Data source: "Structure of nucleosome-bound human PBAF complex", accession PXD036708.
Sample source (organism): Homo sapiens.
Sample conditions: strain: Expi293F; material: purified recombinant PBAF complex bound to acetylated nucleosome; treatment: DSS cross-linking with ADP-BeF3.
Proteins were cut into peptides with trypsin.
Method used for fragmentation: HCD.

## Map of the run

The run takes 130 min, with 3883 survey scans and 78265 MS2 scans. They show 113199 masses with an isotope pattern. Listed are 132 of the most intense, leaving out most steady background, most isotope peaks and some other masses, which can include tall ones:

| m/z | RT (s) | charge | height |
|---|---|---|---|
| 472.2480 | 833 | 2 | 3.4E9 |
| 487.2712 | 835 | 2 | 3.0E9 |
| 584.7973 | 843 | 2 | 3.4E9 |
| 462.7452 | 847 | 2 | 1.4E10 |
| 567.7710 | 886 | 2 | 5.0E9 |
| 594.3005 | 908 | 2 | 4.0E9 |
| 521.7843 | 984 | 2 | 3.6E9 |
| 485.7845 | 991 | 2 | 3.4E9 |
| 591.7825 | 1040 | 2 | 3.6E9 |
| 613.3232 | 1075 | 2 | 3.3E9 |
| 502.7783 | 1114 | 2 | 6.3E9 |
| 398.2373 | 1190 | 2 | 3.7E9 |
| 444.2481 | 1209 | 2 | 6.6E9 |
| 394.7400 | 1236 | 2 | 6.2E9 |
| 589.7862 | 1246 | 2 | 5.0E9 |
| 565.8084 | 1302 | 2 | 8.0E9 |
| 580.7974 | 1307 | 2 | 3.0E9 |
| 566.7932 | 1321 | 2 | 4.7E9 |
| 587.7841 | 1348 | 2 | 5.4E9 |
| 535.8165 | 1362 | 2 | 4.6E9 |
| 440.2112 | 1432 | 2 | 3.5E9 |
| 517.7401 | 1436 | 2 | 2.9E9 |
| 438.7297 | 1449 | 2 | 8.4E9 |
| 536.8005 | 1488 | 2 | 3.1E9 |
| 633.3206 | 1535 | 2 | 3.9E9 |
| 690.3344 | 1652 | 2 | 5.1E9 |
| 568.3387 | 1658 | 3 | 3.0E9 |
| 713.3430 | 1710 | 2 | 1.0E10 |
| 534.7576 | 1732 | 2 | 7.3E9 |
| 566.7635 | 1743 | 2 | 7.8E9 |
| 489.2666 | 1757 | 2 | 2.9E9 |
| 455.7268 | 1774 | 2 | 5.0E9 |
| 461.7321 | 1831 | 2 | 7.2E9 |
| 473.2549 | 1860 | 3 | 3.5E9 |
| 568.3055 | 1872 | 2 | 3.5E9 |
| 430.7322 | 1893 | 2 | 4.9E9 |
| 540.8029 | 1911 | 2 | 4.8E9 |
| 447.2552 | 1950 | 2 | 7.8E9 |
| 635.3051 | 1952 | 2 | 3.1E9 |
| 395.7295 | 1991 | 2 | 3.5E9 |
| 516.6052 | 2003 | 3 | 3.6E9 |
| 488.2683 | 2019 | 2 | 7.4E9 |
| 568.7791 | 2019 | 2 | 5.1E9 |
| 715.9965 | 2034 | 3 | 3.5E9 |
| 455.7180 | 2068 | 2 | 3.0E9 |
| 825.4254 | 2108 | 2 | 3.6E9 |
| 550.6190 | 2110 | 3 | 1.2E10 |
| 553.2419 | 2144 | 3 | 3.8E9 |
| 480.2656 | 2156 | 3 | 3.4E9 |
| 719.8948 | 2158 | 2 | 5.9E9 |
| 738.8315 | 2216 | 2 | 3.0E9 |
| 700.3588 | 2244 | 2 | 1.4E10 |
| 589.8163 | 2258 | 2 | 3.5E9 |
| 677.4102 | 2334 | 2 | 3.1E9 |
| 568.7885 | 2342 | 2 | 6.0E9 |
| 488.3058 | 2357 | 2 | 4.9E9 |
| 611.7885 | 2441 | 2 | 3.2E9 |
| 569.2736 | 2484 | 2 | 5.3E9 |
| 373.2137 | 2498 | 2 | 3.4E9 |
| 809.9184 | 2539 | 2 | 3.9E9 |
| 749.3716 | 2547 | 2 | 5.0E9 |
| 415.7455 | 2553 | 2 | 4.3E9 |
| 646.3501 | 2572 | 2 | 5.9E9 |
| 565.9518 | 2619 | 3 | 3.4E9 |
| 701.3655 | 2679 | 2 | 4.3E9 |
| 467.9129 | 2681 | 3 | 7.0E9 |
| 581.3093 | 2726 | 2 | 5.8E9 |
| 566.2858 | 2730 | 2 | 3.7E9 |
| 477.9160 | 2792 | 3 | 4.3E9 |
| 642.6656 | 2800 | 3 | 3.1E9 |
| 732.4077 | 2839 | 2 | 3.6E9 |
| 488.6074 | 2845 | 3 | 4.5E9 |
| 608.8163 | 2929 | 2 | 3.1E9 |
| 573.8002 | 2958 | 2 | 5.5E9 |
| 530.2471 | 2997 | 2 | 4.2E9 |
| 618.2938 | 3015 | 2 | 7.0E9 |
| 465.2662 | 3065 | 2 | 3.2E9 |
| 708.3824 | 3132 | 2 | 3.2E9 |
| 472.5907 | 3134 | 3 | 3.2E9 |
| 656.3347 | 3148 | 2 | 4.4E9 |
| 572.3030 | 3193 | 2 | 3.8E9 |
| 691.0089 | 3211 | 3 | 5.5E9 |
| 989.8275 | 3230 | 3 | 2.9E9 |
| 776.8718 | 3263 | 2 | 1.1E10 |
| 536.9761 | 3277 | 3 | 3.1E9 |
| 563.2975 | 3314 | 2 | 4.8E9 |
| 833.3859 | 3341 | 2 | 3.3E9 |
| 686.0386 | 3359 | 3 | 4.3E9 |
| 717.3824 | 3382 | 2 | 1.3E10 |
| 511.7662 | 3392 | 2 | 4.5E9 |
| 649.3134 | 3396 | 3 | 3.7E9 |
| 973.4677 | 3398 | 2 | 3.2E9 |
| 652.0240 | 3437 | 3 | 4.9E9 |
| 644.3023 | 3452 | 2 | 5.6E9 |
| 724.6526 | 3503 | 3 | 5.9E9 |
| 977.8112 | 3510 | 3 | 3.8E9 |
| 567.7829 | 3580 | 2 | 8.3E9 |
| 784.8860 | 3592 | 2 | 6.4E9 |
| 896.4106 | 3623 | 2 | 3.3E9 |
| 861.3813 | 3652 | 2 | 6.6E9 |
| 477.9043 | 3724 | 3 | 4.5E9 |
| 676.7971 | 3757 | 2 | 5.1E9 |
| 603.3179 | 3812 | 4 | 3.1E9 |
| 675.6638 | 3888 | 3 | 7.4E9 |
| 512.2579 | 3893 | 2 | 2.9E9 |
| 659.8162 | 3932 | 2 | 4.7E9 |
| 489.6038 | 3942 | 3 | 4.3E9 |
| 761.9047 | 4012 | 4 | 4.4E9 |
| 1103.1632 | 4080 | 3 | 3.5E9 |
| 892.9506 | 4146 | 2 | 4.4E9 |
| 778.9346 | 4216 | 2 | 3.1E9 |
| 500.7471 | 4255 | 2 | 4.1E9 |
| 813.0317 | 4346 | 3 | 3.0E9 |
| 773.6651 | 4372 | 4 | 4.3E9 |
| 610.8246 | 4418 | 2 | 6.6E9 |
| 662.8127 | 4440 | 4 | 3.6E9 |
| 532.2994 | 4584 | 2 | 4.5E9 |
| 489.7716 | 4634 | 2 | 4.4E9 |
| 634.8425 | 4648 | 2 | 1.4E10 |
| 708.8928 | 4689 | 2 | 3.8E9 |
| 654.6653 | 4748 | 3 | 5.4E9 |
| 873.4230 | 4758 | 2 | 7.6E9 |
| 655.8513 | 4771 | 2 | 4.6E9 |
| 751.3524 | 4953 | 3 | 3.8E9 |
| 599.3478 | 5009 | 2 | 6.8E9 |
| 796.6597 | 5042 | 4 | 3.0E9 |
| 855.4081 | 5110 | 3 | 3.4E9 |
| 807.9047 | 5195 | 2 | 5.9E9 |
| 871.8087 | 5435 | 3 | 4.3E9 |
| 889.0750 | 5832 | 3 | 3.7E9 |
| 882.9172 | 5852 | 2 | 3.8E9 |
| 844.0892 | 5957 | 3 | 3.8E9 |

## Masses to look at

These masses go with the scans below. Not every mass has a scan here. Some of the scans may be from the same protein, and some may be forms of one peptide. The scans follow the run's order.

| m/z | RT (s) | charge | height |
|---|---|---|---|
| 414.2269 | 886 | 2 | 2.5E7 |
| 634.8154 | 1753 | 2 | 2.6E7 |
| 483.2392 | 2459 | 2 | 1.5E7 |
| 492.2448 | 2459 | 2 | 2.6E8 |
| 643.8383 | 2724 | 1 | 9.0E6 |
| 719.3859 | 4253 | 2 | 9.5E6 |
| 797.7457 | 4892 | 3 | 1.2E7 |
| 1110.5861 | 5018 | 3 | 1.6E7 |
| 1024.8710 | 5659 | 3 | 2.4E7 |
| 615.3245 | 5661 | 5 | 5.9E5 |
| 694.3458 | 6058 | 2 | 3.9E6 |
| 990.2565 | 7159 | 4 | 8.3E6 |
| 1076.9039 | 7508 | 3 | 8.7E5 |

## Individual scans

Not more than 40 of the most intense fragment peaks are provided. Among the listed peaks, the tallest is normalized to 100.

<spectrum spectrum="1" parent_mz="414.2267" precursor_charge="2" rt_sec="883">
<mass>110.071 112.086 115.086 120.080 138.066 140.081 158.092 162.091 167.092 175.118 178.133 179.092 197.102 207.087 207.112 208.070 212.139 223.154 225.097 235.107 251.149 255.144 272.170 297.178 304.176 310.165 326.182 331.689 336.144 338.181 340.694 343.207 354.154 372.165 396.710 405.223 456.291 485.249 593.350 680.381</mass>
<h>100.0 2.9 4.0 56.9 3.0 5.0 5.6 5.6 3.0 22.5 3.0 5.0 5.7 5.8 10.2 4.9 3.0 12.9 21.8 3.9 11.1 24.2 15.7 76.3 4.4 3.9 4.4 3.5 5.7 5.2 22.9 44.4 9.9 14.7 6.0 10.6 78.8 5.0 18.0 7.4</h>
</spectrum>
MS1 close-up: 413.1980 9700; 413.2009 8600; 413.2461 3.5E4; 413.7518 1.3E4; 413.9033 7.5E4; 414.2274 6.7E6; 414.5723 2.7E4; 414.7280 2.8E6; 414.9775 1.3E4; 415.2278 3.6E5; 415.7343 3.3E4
Proposed sequence: FSHLAPR (very high)
Source protein: Histone acetyltransferase KAT2A (KAT2A, Q92830)
What each peak is:
- 110.071: Imm-H
- 112.086: Imm-R-NH3
- 120.080: Imm-F
- 158.092: y1-NH3
- 175.118: y1
- 197.102: int SH-CO
- 207.087: int SH-H2O
- 207.112: a2
- 223.154: int HL-CO
- 225.097: int SH
- 235.107: b2
- 251.149: int HL
- 255.144: y2-NH3
- 272.170: y2
- 297.178: y5²⁺
- 326.182: y3-NH3
- 331.689: y6-H2O²⁺
- 338.181: int SHL
- 340.694: y6²⁺
- 343.207: y3
- 354.154: b3-H2O
- 372.165: b3
- 405.223: p-H2O²⁺
- 456.291: y4
- 485.249: b4
- 593.350: y5
- 680.381: y6

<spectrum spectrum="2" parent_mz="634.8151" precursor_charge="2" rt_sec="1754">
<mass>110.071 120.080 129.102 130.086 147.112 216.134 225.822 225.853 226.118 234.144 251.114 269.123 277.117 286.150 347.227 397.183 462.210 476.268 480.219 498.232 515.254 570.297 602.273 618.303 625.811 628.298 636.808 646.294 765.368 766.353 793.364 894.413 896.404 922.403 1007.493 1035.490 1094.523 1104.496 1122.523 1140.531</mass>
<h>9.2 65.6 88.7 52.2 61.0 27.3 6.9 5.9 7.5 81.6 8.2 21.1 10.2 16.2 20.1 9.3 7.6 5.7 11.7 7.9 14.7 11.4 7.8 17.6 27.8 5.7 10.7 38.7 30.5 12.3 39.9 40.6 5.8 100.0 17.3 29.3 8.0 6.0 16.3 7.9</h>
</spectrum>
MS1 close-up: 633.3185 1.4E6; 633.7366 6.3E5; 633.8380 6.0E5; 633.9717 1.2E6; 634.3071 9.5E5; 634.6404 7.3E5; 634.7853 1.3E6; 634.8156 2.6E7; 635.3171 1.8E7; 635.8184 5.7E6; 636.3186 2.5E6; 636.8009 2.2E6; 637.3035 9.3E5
Proposed sequence: ERQTMFELSK (very high)
Source protein: Histone acetyltransferase KAT2A (KAT2A, Q92830)
What each peak is:
- 120.080: Imm-F
- 129.102: y1-H2O
- 130.086: y1-NH3
- 147.112: y1
- 216.134: y2-H2O
- 234.144: y2
- 269.123: b2-NH3
- 277.117: int FE
- 286.150: b2
- 347.227: y3
- 397.183: b6²⁺
- 476.268: y4
- 498.232: b4-NH3
- 515.254: b4
- 570.297: y9²⁺
- 618.303: a5
- 625.811: p-H2O²⁺
- 646.294: b5
- 765.368: a6
- 793.364: b6
- 894.413: a7
- 922.403: b7
- 1007.493: a8
- 1035.490: b8
- 1094.523: a9
- 1122.523: b9

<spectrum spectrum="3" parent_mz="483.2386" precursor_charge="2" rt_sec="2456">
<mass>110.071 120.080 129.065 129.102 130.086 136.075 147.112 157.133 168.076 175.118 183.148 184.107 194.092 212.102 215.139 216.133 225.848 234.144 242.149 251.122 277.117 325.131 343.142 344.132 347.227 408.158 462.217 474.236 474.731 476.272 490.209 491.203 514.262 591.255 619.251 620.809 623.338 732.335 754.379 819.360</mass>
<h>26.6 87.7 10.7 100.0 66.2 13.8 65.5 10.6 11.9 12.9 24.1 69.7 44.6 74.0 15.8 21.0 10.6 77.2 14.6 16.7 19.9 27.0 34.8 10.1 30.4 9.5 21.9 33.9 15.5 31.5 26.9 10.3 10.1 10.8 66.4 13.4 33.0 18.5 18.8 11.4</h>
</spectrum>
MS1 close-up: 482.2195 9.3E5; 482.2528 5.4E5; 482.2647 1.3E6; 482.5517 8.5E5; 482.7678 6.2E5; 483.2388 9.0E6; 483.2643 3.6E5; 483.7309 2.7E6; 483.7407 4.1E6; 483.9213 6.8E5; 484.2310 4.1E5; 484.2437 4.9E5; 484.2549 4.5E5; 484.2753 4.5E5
Against scan 2, the neutral mass is about 303.15 Da lighter. Shared peaks include scan 2's y1, y2, y3 and y4. Shifted by that mass: scan 2's b4 to 212.102 (b2 here), b5 to 343.142 (b3 here), b6 to 490.209 (b4 here), b7 to 619.251 (b5 here), b8 to 732.335 (b6 here).
Proposed sequence: QT(-18.01)MFELSK (high)
Source protein: Histone acetyltransferase KAT2A (KAT2A, Q92830)
What each peak is:
- 120.080: Imm-F
- 129.102: y1-H2O
- 130.086: y1-NH3
- 147.112: y1
- 184.107: a2
- 194.092: b2-H2O
- 212.102: b2
- 216.133: y2-H2O
- 234.144: y2
- 277.117: int FE
- 325.131: b3-H2O
- 343.142: b3
- 347.227: y3
- 408.158: int MFE
- 462.217: a4
- 474.236: p-H2O²⁺
- 474.731: p-NH3²⁺
- 476.272: y4
- 490.209: b4
- 591.255: a5
- 619.251: b5
- 623.338: y5
- 732.335: b6
- 754.379: y6
- 819.360: b7

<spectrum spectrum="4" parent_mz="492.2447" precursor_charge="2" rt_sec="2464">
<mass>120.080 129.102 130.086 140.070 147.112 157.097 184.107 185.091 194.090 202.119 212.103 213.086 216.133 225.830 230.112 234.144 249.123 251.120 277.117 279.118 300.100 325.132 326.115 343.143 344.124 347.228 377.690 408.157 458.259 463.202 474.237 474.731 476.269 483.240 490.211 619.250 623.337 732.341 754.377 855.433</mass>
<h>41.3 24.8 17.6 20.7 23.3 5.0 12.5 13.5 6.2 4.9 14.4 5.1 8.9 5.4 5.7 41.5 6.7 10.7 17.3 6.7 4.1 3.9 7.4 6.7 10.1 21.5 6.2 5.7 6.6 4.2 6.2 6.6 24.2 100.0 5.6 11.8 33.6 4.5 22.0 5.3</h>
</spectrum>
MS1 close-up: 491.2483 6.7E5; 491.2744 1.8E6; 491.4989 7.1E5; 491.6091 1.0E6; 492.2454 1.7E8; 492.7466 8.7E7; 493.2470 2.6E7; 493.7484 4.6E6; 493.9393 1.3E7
Against scan 3, this peptide measures about 18.01 Da heavier. Recurring here: scan 3's y1, y2, y3, y4, y5 and y6. Moved by the same mass: scan 3's b2 to 230.112.
Proposed sequence: QTMFELSK (very high)
Source protein: Histone acetyltransferase KAT2A (KAT2A, Q92830)
What each peak is:
- 120.080: Imm-F
- 129.102: y1-H2O
- 130.086: y1-NH3
- 147.112: y1
- 202.119: a2
- 212.103: b2-H2O
- 213.086: b2-NH3
- 216.133: y2-H2O
- 230.112: b2
- 234.144: y2
- 249.123: int FE-CO
- 277.117: int FE
- 343.143: b3-H2O
- 344.124: b3-NH3
- 347.228: y3
- 377.690: y6²⁺
- 408.157: int MFE
- 458.259: y4-H2O
- 476.269: y4
- 483.240: p-H2O²⁺
- 490.211: b4-H2O
- 619.250: b5-H2O
- 623.337: y5
- 732.341: b6-H2O
- 754.377: y6
- 855.433: y7

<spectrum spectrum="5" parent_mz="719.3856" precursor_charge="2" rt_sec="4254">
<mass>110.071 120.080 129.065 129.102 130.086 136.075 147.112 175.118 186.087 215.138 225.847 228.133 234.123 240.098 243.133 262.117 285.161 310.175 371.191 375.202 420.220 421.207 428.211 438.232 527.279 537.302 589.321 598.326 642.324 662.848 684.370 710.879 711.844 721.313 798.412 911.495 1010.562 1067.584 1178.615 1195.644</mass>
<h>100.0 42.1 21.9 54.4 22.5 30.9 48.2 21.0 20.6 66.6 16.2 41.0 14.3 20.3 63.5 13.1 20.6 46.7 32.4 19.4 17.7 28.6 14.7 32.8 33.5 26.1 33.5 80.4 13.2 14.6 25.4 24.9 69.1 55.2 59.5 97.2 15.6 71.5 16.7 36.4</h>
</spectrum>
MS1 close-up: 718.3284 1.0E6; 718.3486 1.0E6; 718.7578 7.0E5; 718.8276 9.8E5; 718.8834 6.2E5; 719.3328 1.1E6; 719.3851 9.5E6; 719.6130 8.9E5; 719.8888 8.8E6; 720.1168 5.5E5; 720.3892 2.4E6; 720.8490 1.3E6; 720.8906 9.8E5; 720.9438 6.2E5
Proposed sequence: IEQGVLNFVQYK (very high)
Source protein: Histone acetyltransferase KAT2A (KAT2A, Q92830)
What each peak is:
- 120.080: Imm-F
- 129.102: y1-H2O
- 130.086: y1-NH3
- 136.075: Imm-Y
- 147.112: y1
- 186.087: int QG
- 215.138: a2
- 228.133: int LN
- 234.123: int NF-CO
- 243.133: b2
- 262.117: int NF
- 310.175: y2
- 371.191: b3
- 375.202: int LNF
- 420.220: y3-H2O
- 421.207: y3-NH3
- 428.211: b4
- 438.232: y3
- 527.279: b5
- 537.302: y4
- 598.326: y10²⁺
- 662.848: y11²⁺
- 684.370: y5
- 710.879: p-NH3²⁺
- 798.412: y6
- 911.495: y7
- 1010.562: y8
- 1067.584: y9
- 1178.615: y10-NH3
- 1195.644: y10

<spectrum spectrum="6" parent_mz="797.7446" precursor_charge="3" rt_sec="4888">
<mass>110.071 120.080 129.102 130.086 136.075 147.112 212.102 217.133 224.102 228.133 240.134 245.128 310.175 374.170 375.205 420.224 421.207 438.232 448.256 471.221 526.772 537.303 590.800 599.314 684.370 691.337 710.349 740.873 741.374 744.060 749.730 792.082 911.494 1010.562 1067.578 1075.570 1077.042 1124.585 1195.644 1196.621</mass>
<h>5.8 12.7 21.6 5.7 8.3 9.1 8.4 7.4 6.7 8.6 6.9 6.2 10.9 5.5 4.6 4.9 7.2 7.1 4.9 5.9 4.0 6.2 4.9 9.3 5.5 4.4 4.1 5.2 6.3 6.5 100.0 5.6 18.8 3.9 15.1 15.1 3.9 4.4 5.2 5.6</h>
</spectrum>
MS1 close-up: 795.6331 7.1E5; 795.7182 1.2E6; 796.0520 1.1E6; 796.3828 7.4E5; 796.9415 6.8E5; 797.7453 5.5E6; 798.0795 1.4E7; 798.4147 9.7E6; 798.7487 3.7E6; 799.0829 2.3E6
Against scan 5, the neutral mass is about 953.46 Da heavier. Shared peaks include that scan's y2, y3, y4, y5, y7, y8, y9 and y10.
Proposed sequence: GSPPFEKPNIEQGVLNFVQYK (very high)
Source protein: Histone acetyltransferase KAT2A (KAT2A, Q92830)
What each peak is:
- 120.080: Imm-F
- 129.102: y1-H2O
- 130.086: y1-NH3
- 136.075: Imm-Y
- 147.112: y1
- 224.102: b3-H2O
- 310.175: y2
- 374.170: int PFE
- 420.224: y3-H2O
- 421.207: y3-NH3
- 438.232: y3
- 471.221: int PPFE
- 537.303: y4
- 599.314: int PPFEK
- 684.370: y5
- 691.337: b13²⁺
- 740.873: b14²⁺
- 741.374: b14²⁺ 13C
- 749.730: y19³⁺
- 911.494: y7
- 1010.562: y8
- 1067.578: y9
- 1075.570: y18²⁺
- 1195.644: y10

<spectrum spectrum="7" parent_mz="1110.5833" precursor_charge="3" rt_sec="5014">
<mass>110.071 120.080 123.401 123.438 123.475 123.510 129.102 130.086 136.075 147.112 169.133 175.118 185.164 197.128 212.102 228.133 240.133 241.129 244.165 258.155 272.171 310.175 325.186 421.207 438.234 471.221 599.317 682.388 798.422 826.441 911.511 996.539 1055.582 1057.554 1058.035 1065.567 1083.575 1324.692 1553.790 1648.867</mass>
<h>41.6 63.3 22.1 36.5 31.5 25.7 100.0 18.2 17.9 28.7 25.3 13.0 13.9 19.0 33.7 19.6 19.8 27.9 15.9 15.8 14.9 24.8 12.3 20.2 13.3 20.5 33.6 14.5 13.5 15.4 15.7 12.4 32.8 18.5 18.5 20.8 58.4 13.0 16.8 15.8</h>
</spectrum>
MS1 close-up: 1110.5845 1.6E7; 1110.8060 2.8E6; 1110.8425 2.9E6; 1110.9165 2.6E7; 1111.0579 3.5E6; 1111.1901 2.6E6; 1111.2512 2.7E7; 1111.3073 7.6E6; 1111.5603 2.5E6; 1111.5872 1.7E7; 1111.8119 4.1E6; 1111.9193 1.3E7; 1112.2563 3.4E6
Relative to scan 6, this peptide measures about 938.52 Da heavier. The peaks in common include scan 6's y1, y2 and y3.
Proposed sequence: TRPVVEGSLGSPPFEKPNIEQGVLNFVQYK (high)
Source protein: Histone acetyltransferase KAT2A (KAT2A, Q92830)
What each peak is:
- 120.080: Imm-F
- 129.102: y1-H2O
- 130.086: y1-NH3
- 136.075: Imm-Y
- 147.112: y1
- 169.133: int PV-CO
- 197.128: int PV
- 212.102: int PN
- 228.133: int NI
- 241.129: b2-NH3
- 258.155: b2
- 310.175: y2
- 325.186: int PNI
- 421.207: y3-NH3
- 438.234: y3
- 471.221: int PPFE
- 599.317: int PPFEK
- 682.388: b6
- 798.422: y6
- 826.441: b8
- 996.539: b10
- 1055.582: a11
- 1065.567: b11-H2O
- 1083.575: b11
- 1324.692: y11
- 1553.790: b15
- 1648.867: y14

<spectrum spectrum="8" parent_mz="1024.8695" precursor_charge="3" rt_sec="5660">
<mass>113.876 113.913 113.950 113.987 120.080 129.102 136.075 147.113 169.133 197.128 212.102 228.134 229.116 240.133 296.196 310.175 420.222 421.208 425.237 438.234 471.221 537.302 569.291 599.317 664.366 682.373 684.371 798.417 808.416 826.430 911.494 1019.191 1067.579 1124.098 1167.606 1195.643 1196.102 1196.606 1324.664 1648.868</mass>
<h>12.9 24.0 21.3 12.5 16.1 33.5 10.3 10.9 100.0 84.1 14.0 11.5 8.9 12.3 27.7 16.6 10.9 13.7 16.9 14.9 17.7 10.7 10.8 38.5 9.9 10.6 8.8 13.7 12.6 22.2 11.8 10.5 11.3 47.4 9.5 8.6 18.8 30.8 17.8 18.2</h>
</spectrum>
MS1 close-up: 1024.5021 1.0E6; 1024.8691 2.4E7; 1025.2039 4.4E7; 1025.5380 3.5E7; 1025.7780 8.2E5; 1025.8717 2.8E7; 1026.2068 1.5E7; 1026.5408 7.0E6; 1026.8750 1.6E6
Compared with scan 7, the neutral mass is about 257.14 Da lighter. Shared peaks include that scan's y1, y2, y3, y6 and y14. Shifted by that mass: scan 7's b6 to 425.237 (b4 here), b8 to 569.291 (b6 here), b11 to 826.430 (b9 here).
Proposed sequence: PVVEGSLGSPPFEKPNIEQGVLNFVQYK (very high)
Source protein: Histone acetyltransferase KAT2A (KAT2A, Q92830)
What each peak is:
- 120.080: Imm-F
- 129.102: y1-H2O
- 136.075: Imm-Y
- 147.113: y1
- 169.133: a2
- 197.128: b2
- 212.102: int PN
- 228.134: int NI
- 229.116: int VE
- 296.196: b3
- 310.175: y2
- 420.222: y3-H2O
- 421.208: y3-NH3
- 425.237: b4
- 438.234: y3
- 471.221: int PPFE
- 537.302: y4
- 569.291: b6
- 599.317: int PPFEK
- 664.366: b7-H2O
- 682.373: b7
- 684.371: y5
- 798.417: y6
- 808.416: b9-H2O
- 826.430: b9
- 911.494: y7
- 1019.191: p-NH3³⁺
- 1067.579: y9
- 1124.098: y19²⁺
- 1167.606: b12
- 1195.643: y10
- 1648.868: y14

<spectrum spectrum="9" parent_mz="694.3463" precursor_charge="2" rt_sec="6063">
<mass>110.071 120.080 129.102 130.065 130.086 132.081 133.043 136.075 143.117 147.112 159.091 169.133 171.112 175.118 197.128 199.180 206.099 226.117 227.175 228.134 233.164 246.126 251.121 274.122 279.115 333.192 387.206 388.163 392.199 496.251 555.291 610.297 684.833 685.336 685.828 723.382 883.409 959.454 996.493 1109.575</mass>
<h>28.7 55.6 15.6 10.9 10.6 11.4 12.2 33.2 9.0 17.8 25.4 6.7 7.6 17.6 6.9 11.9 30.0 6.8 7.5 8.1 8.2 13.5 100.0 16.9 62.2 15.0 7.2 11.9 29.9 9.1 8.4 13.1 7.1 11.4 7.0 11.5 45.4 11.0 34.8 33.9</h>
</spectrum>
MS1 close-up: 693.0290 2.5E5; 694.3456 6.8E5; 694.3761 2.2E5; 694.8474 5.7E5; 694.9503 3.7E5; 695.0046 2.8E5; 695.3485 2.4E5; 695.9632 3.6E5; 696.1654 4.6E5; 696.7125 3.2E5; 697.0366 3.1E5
Proposed sequence: MFLLC(+57.02)LNYWK (very high)
Source protein: Histone acetyltransferase KAT2A (KAT2A, Q92830)
What each peak is:
- 120.080: Imm-F
- 129.102: y1-H2O
- 130.086: y1-NH3
- 133.043: Imm-C(cam)
- 136.075: Imm-Y
- 147.112: y1
- 159.091: Imm-W
- 199.180: int LL-CO
- 227.175: int LL
- 228.134: int LN
- 246.126: int LC(+57.02)-CO
- 251.121: a2
- 274.122: int LC(+57.02)
- 279.115: b2
- 333.192: y2
- 387.206: int LLC(+57.02)
- 388.163: int C(+57.02)LN
- 392.199: b3
- 496.251: y3
- 555.291: y8²⁺
- 610.297: y4
- 685.336: p-H2O²⁺
- 685.828: p-NH3²⁺
- 723.382: y5
- 883.409: y6
- 996.493: y7
- 1109.575: y8

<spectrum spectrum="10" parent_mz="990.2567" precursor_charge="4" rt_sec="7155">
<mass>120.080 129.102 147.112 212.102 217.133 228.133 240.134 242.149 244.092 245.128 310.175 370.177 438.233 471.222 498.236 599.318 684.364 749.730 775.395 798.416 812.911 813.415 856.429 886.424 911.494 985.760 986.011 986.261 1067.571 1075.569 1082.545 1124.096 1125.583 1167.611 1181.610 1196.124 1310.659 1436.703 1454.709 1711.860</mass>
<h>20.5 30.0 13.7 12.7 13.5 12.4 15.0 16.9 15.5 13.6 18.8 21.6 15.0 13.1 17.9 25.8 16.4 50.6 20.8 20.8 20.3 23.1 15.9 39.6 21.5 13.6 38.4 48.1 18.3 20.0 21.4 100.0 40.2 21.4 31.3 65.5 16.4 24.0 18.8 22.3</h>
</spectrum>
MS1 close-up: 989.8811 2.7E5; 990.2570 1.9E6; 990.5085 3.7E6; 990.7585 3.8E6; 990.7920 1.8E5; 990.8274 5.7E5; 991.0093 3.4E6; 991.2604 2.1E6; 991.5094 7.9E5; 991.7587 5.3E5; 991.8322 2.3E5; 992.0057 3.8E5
Compared with scan 7, the neutral mass is about 628.27 Da heavier. Recurring here: that scan's y1, y2, y3 and y6. Moved by the same mass: that scan's b2 to 886.424 (b7 here), b6 to 1310.659 (b11 here), b8 to 1454.709 (b13 here), b11 to 1711.860 (b16 here).
Proposed sequence: C(+39.99)ILQMTRPVVEGSLGSPPFEKPNIEQGVLNFVQYK (moderate)
Source protein: Histone acetyltransferase KAT2A (KAT2A, Q92830), if the peptide is right
What each peak is:
- 120.080: Imm-F
- 129.102: y1-H2O
- 147.112: y1
- 212.102: int PN
- 217.133: int PF-CO
- 228.133: int NI
- 242.149: int LQ
- 245.128: int PF
- 310.175: y2
- 370.177: b3
- 438.233: y3
- 471.222: int PPFE
- 498.236: b4
- 599.318: int PPFEK
- 684.364: y5
- 749.730: y19³⁺
- 775.395: b14-H2O²⁺
- 798.416: y6
- 812.911: b15²⁺
- 813.415: b15²⁺ 13C
- 856.429: b16²⁺
- 886.424: b7
- 911.494: y7
- 985.760: p-H2O⁴⁺
- 986.011: p-NH3⁴⁺
- 986.261: p-NH3⁴⁺ 13C
- 1067.571: y9
- 1075.569: y18²⁺
- 1082.545: b9
- 1124.096: y19²⁺
- 1167.611: y20²⁺
- 1181.610: b10
- 1196.124: y21²⁺
- 1310.659: b11
- 1436.703: b13-H2O
- 1454.709: b13
- 1711.860: b16

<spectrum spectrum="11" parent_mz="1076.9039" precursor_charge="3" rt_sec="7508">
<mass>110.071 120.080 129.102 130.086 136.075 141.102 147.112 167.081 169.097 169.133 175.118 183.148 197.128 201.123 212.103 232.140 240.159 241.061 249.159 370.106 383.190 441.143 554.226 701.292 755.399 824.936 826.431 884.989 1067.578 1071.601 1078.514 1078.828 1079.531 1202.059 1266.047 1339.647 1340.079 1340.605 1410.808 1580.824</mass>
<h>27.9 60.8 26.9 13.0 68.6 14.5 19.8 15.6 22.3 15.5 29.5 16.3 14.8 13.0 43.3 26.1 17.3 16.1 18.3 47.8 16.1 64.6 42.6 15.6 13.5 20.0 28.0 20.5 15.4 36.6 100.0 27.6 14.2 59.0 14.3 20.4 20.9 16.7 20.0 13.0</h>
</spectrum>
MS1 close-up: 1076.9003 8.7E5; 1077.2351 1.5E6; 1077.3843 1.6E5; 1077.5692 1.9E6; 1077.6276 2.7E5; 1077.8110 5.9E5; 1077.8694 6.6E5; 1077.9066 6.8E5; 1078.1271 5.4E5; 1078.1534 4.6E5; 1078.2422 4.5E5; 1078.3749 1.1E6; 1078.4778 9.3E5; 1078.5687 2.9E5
Proposed sequence: RPVVEGSLGSPPFEKPNIEQGVLNFVQYK (very low)
Source protein: Histone acetyltransferase KAT2A (KAT2A, Q92830), if the peptide is right
What each peak is:
- 120.080: Imm-F
- 129.102: y1-H2O
- 130.086: y1-NH3
- 136.075: Imm-Y
- 147.112: y1
- 824.936: y14²⁺
- 1067.578: y9
- 1580.824: b15

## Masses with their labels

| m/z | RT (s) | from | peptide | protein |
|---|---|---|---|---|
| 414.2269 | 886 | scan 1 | FSHLAPR | KAT2A |
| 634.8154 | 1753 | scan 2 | ERQTMFELSK | KAT2A |
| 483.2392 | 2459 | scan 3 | QT(-18.01)MFELSK | KAT2A |
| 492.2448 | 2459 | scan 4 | QTMFELSK | KAT2A |
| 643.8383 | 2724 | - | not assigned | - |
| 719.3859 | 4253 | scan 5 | IEQGVLNFVQYK | KAT2A |
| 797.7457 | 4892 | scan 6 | GSPPFEKPNIEQGVLNFVQYK | KAT2A |
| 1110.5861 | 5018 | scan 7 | TRPVVEGSLGSPPFEKPNIEQGVLNFVQYK | KAT2A |
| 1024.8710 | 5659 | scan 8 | PVVEGSLGSPPFEKPNIEQGVLNFVQYK | KAT2A |
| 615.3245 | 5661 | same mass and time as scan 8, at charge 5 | PVVEGSLGSPPFEKPNIEQGVLNFVQYK | KAT2A |
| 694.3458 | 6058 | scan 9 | MFLLC(+57.02)LNYWK | KAT2A |
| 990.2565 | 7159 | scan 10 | C(+39.99)ILQMTRPVVEGSLGSPPFEKPNIEQGVLNFVQYK (uncertain) | KAT2A, if the peptide is right |
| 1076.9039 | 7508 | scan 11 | RPVVEGSLGSPPFEKPNIEQGVLNFVQYK (only a guess) | KAT2A, if the peptide is right |

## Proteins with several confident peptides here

- Scans 1, 2, 3, 4, 5, 6, 7, 8 and 9: 8 peptides of Histone acetyltransferase KAT2A (KAT2A, Q92830). These scans cover residues 213-269 of its 837 residues. Scans 10 and 11 may belong here too.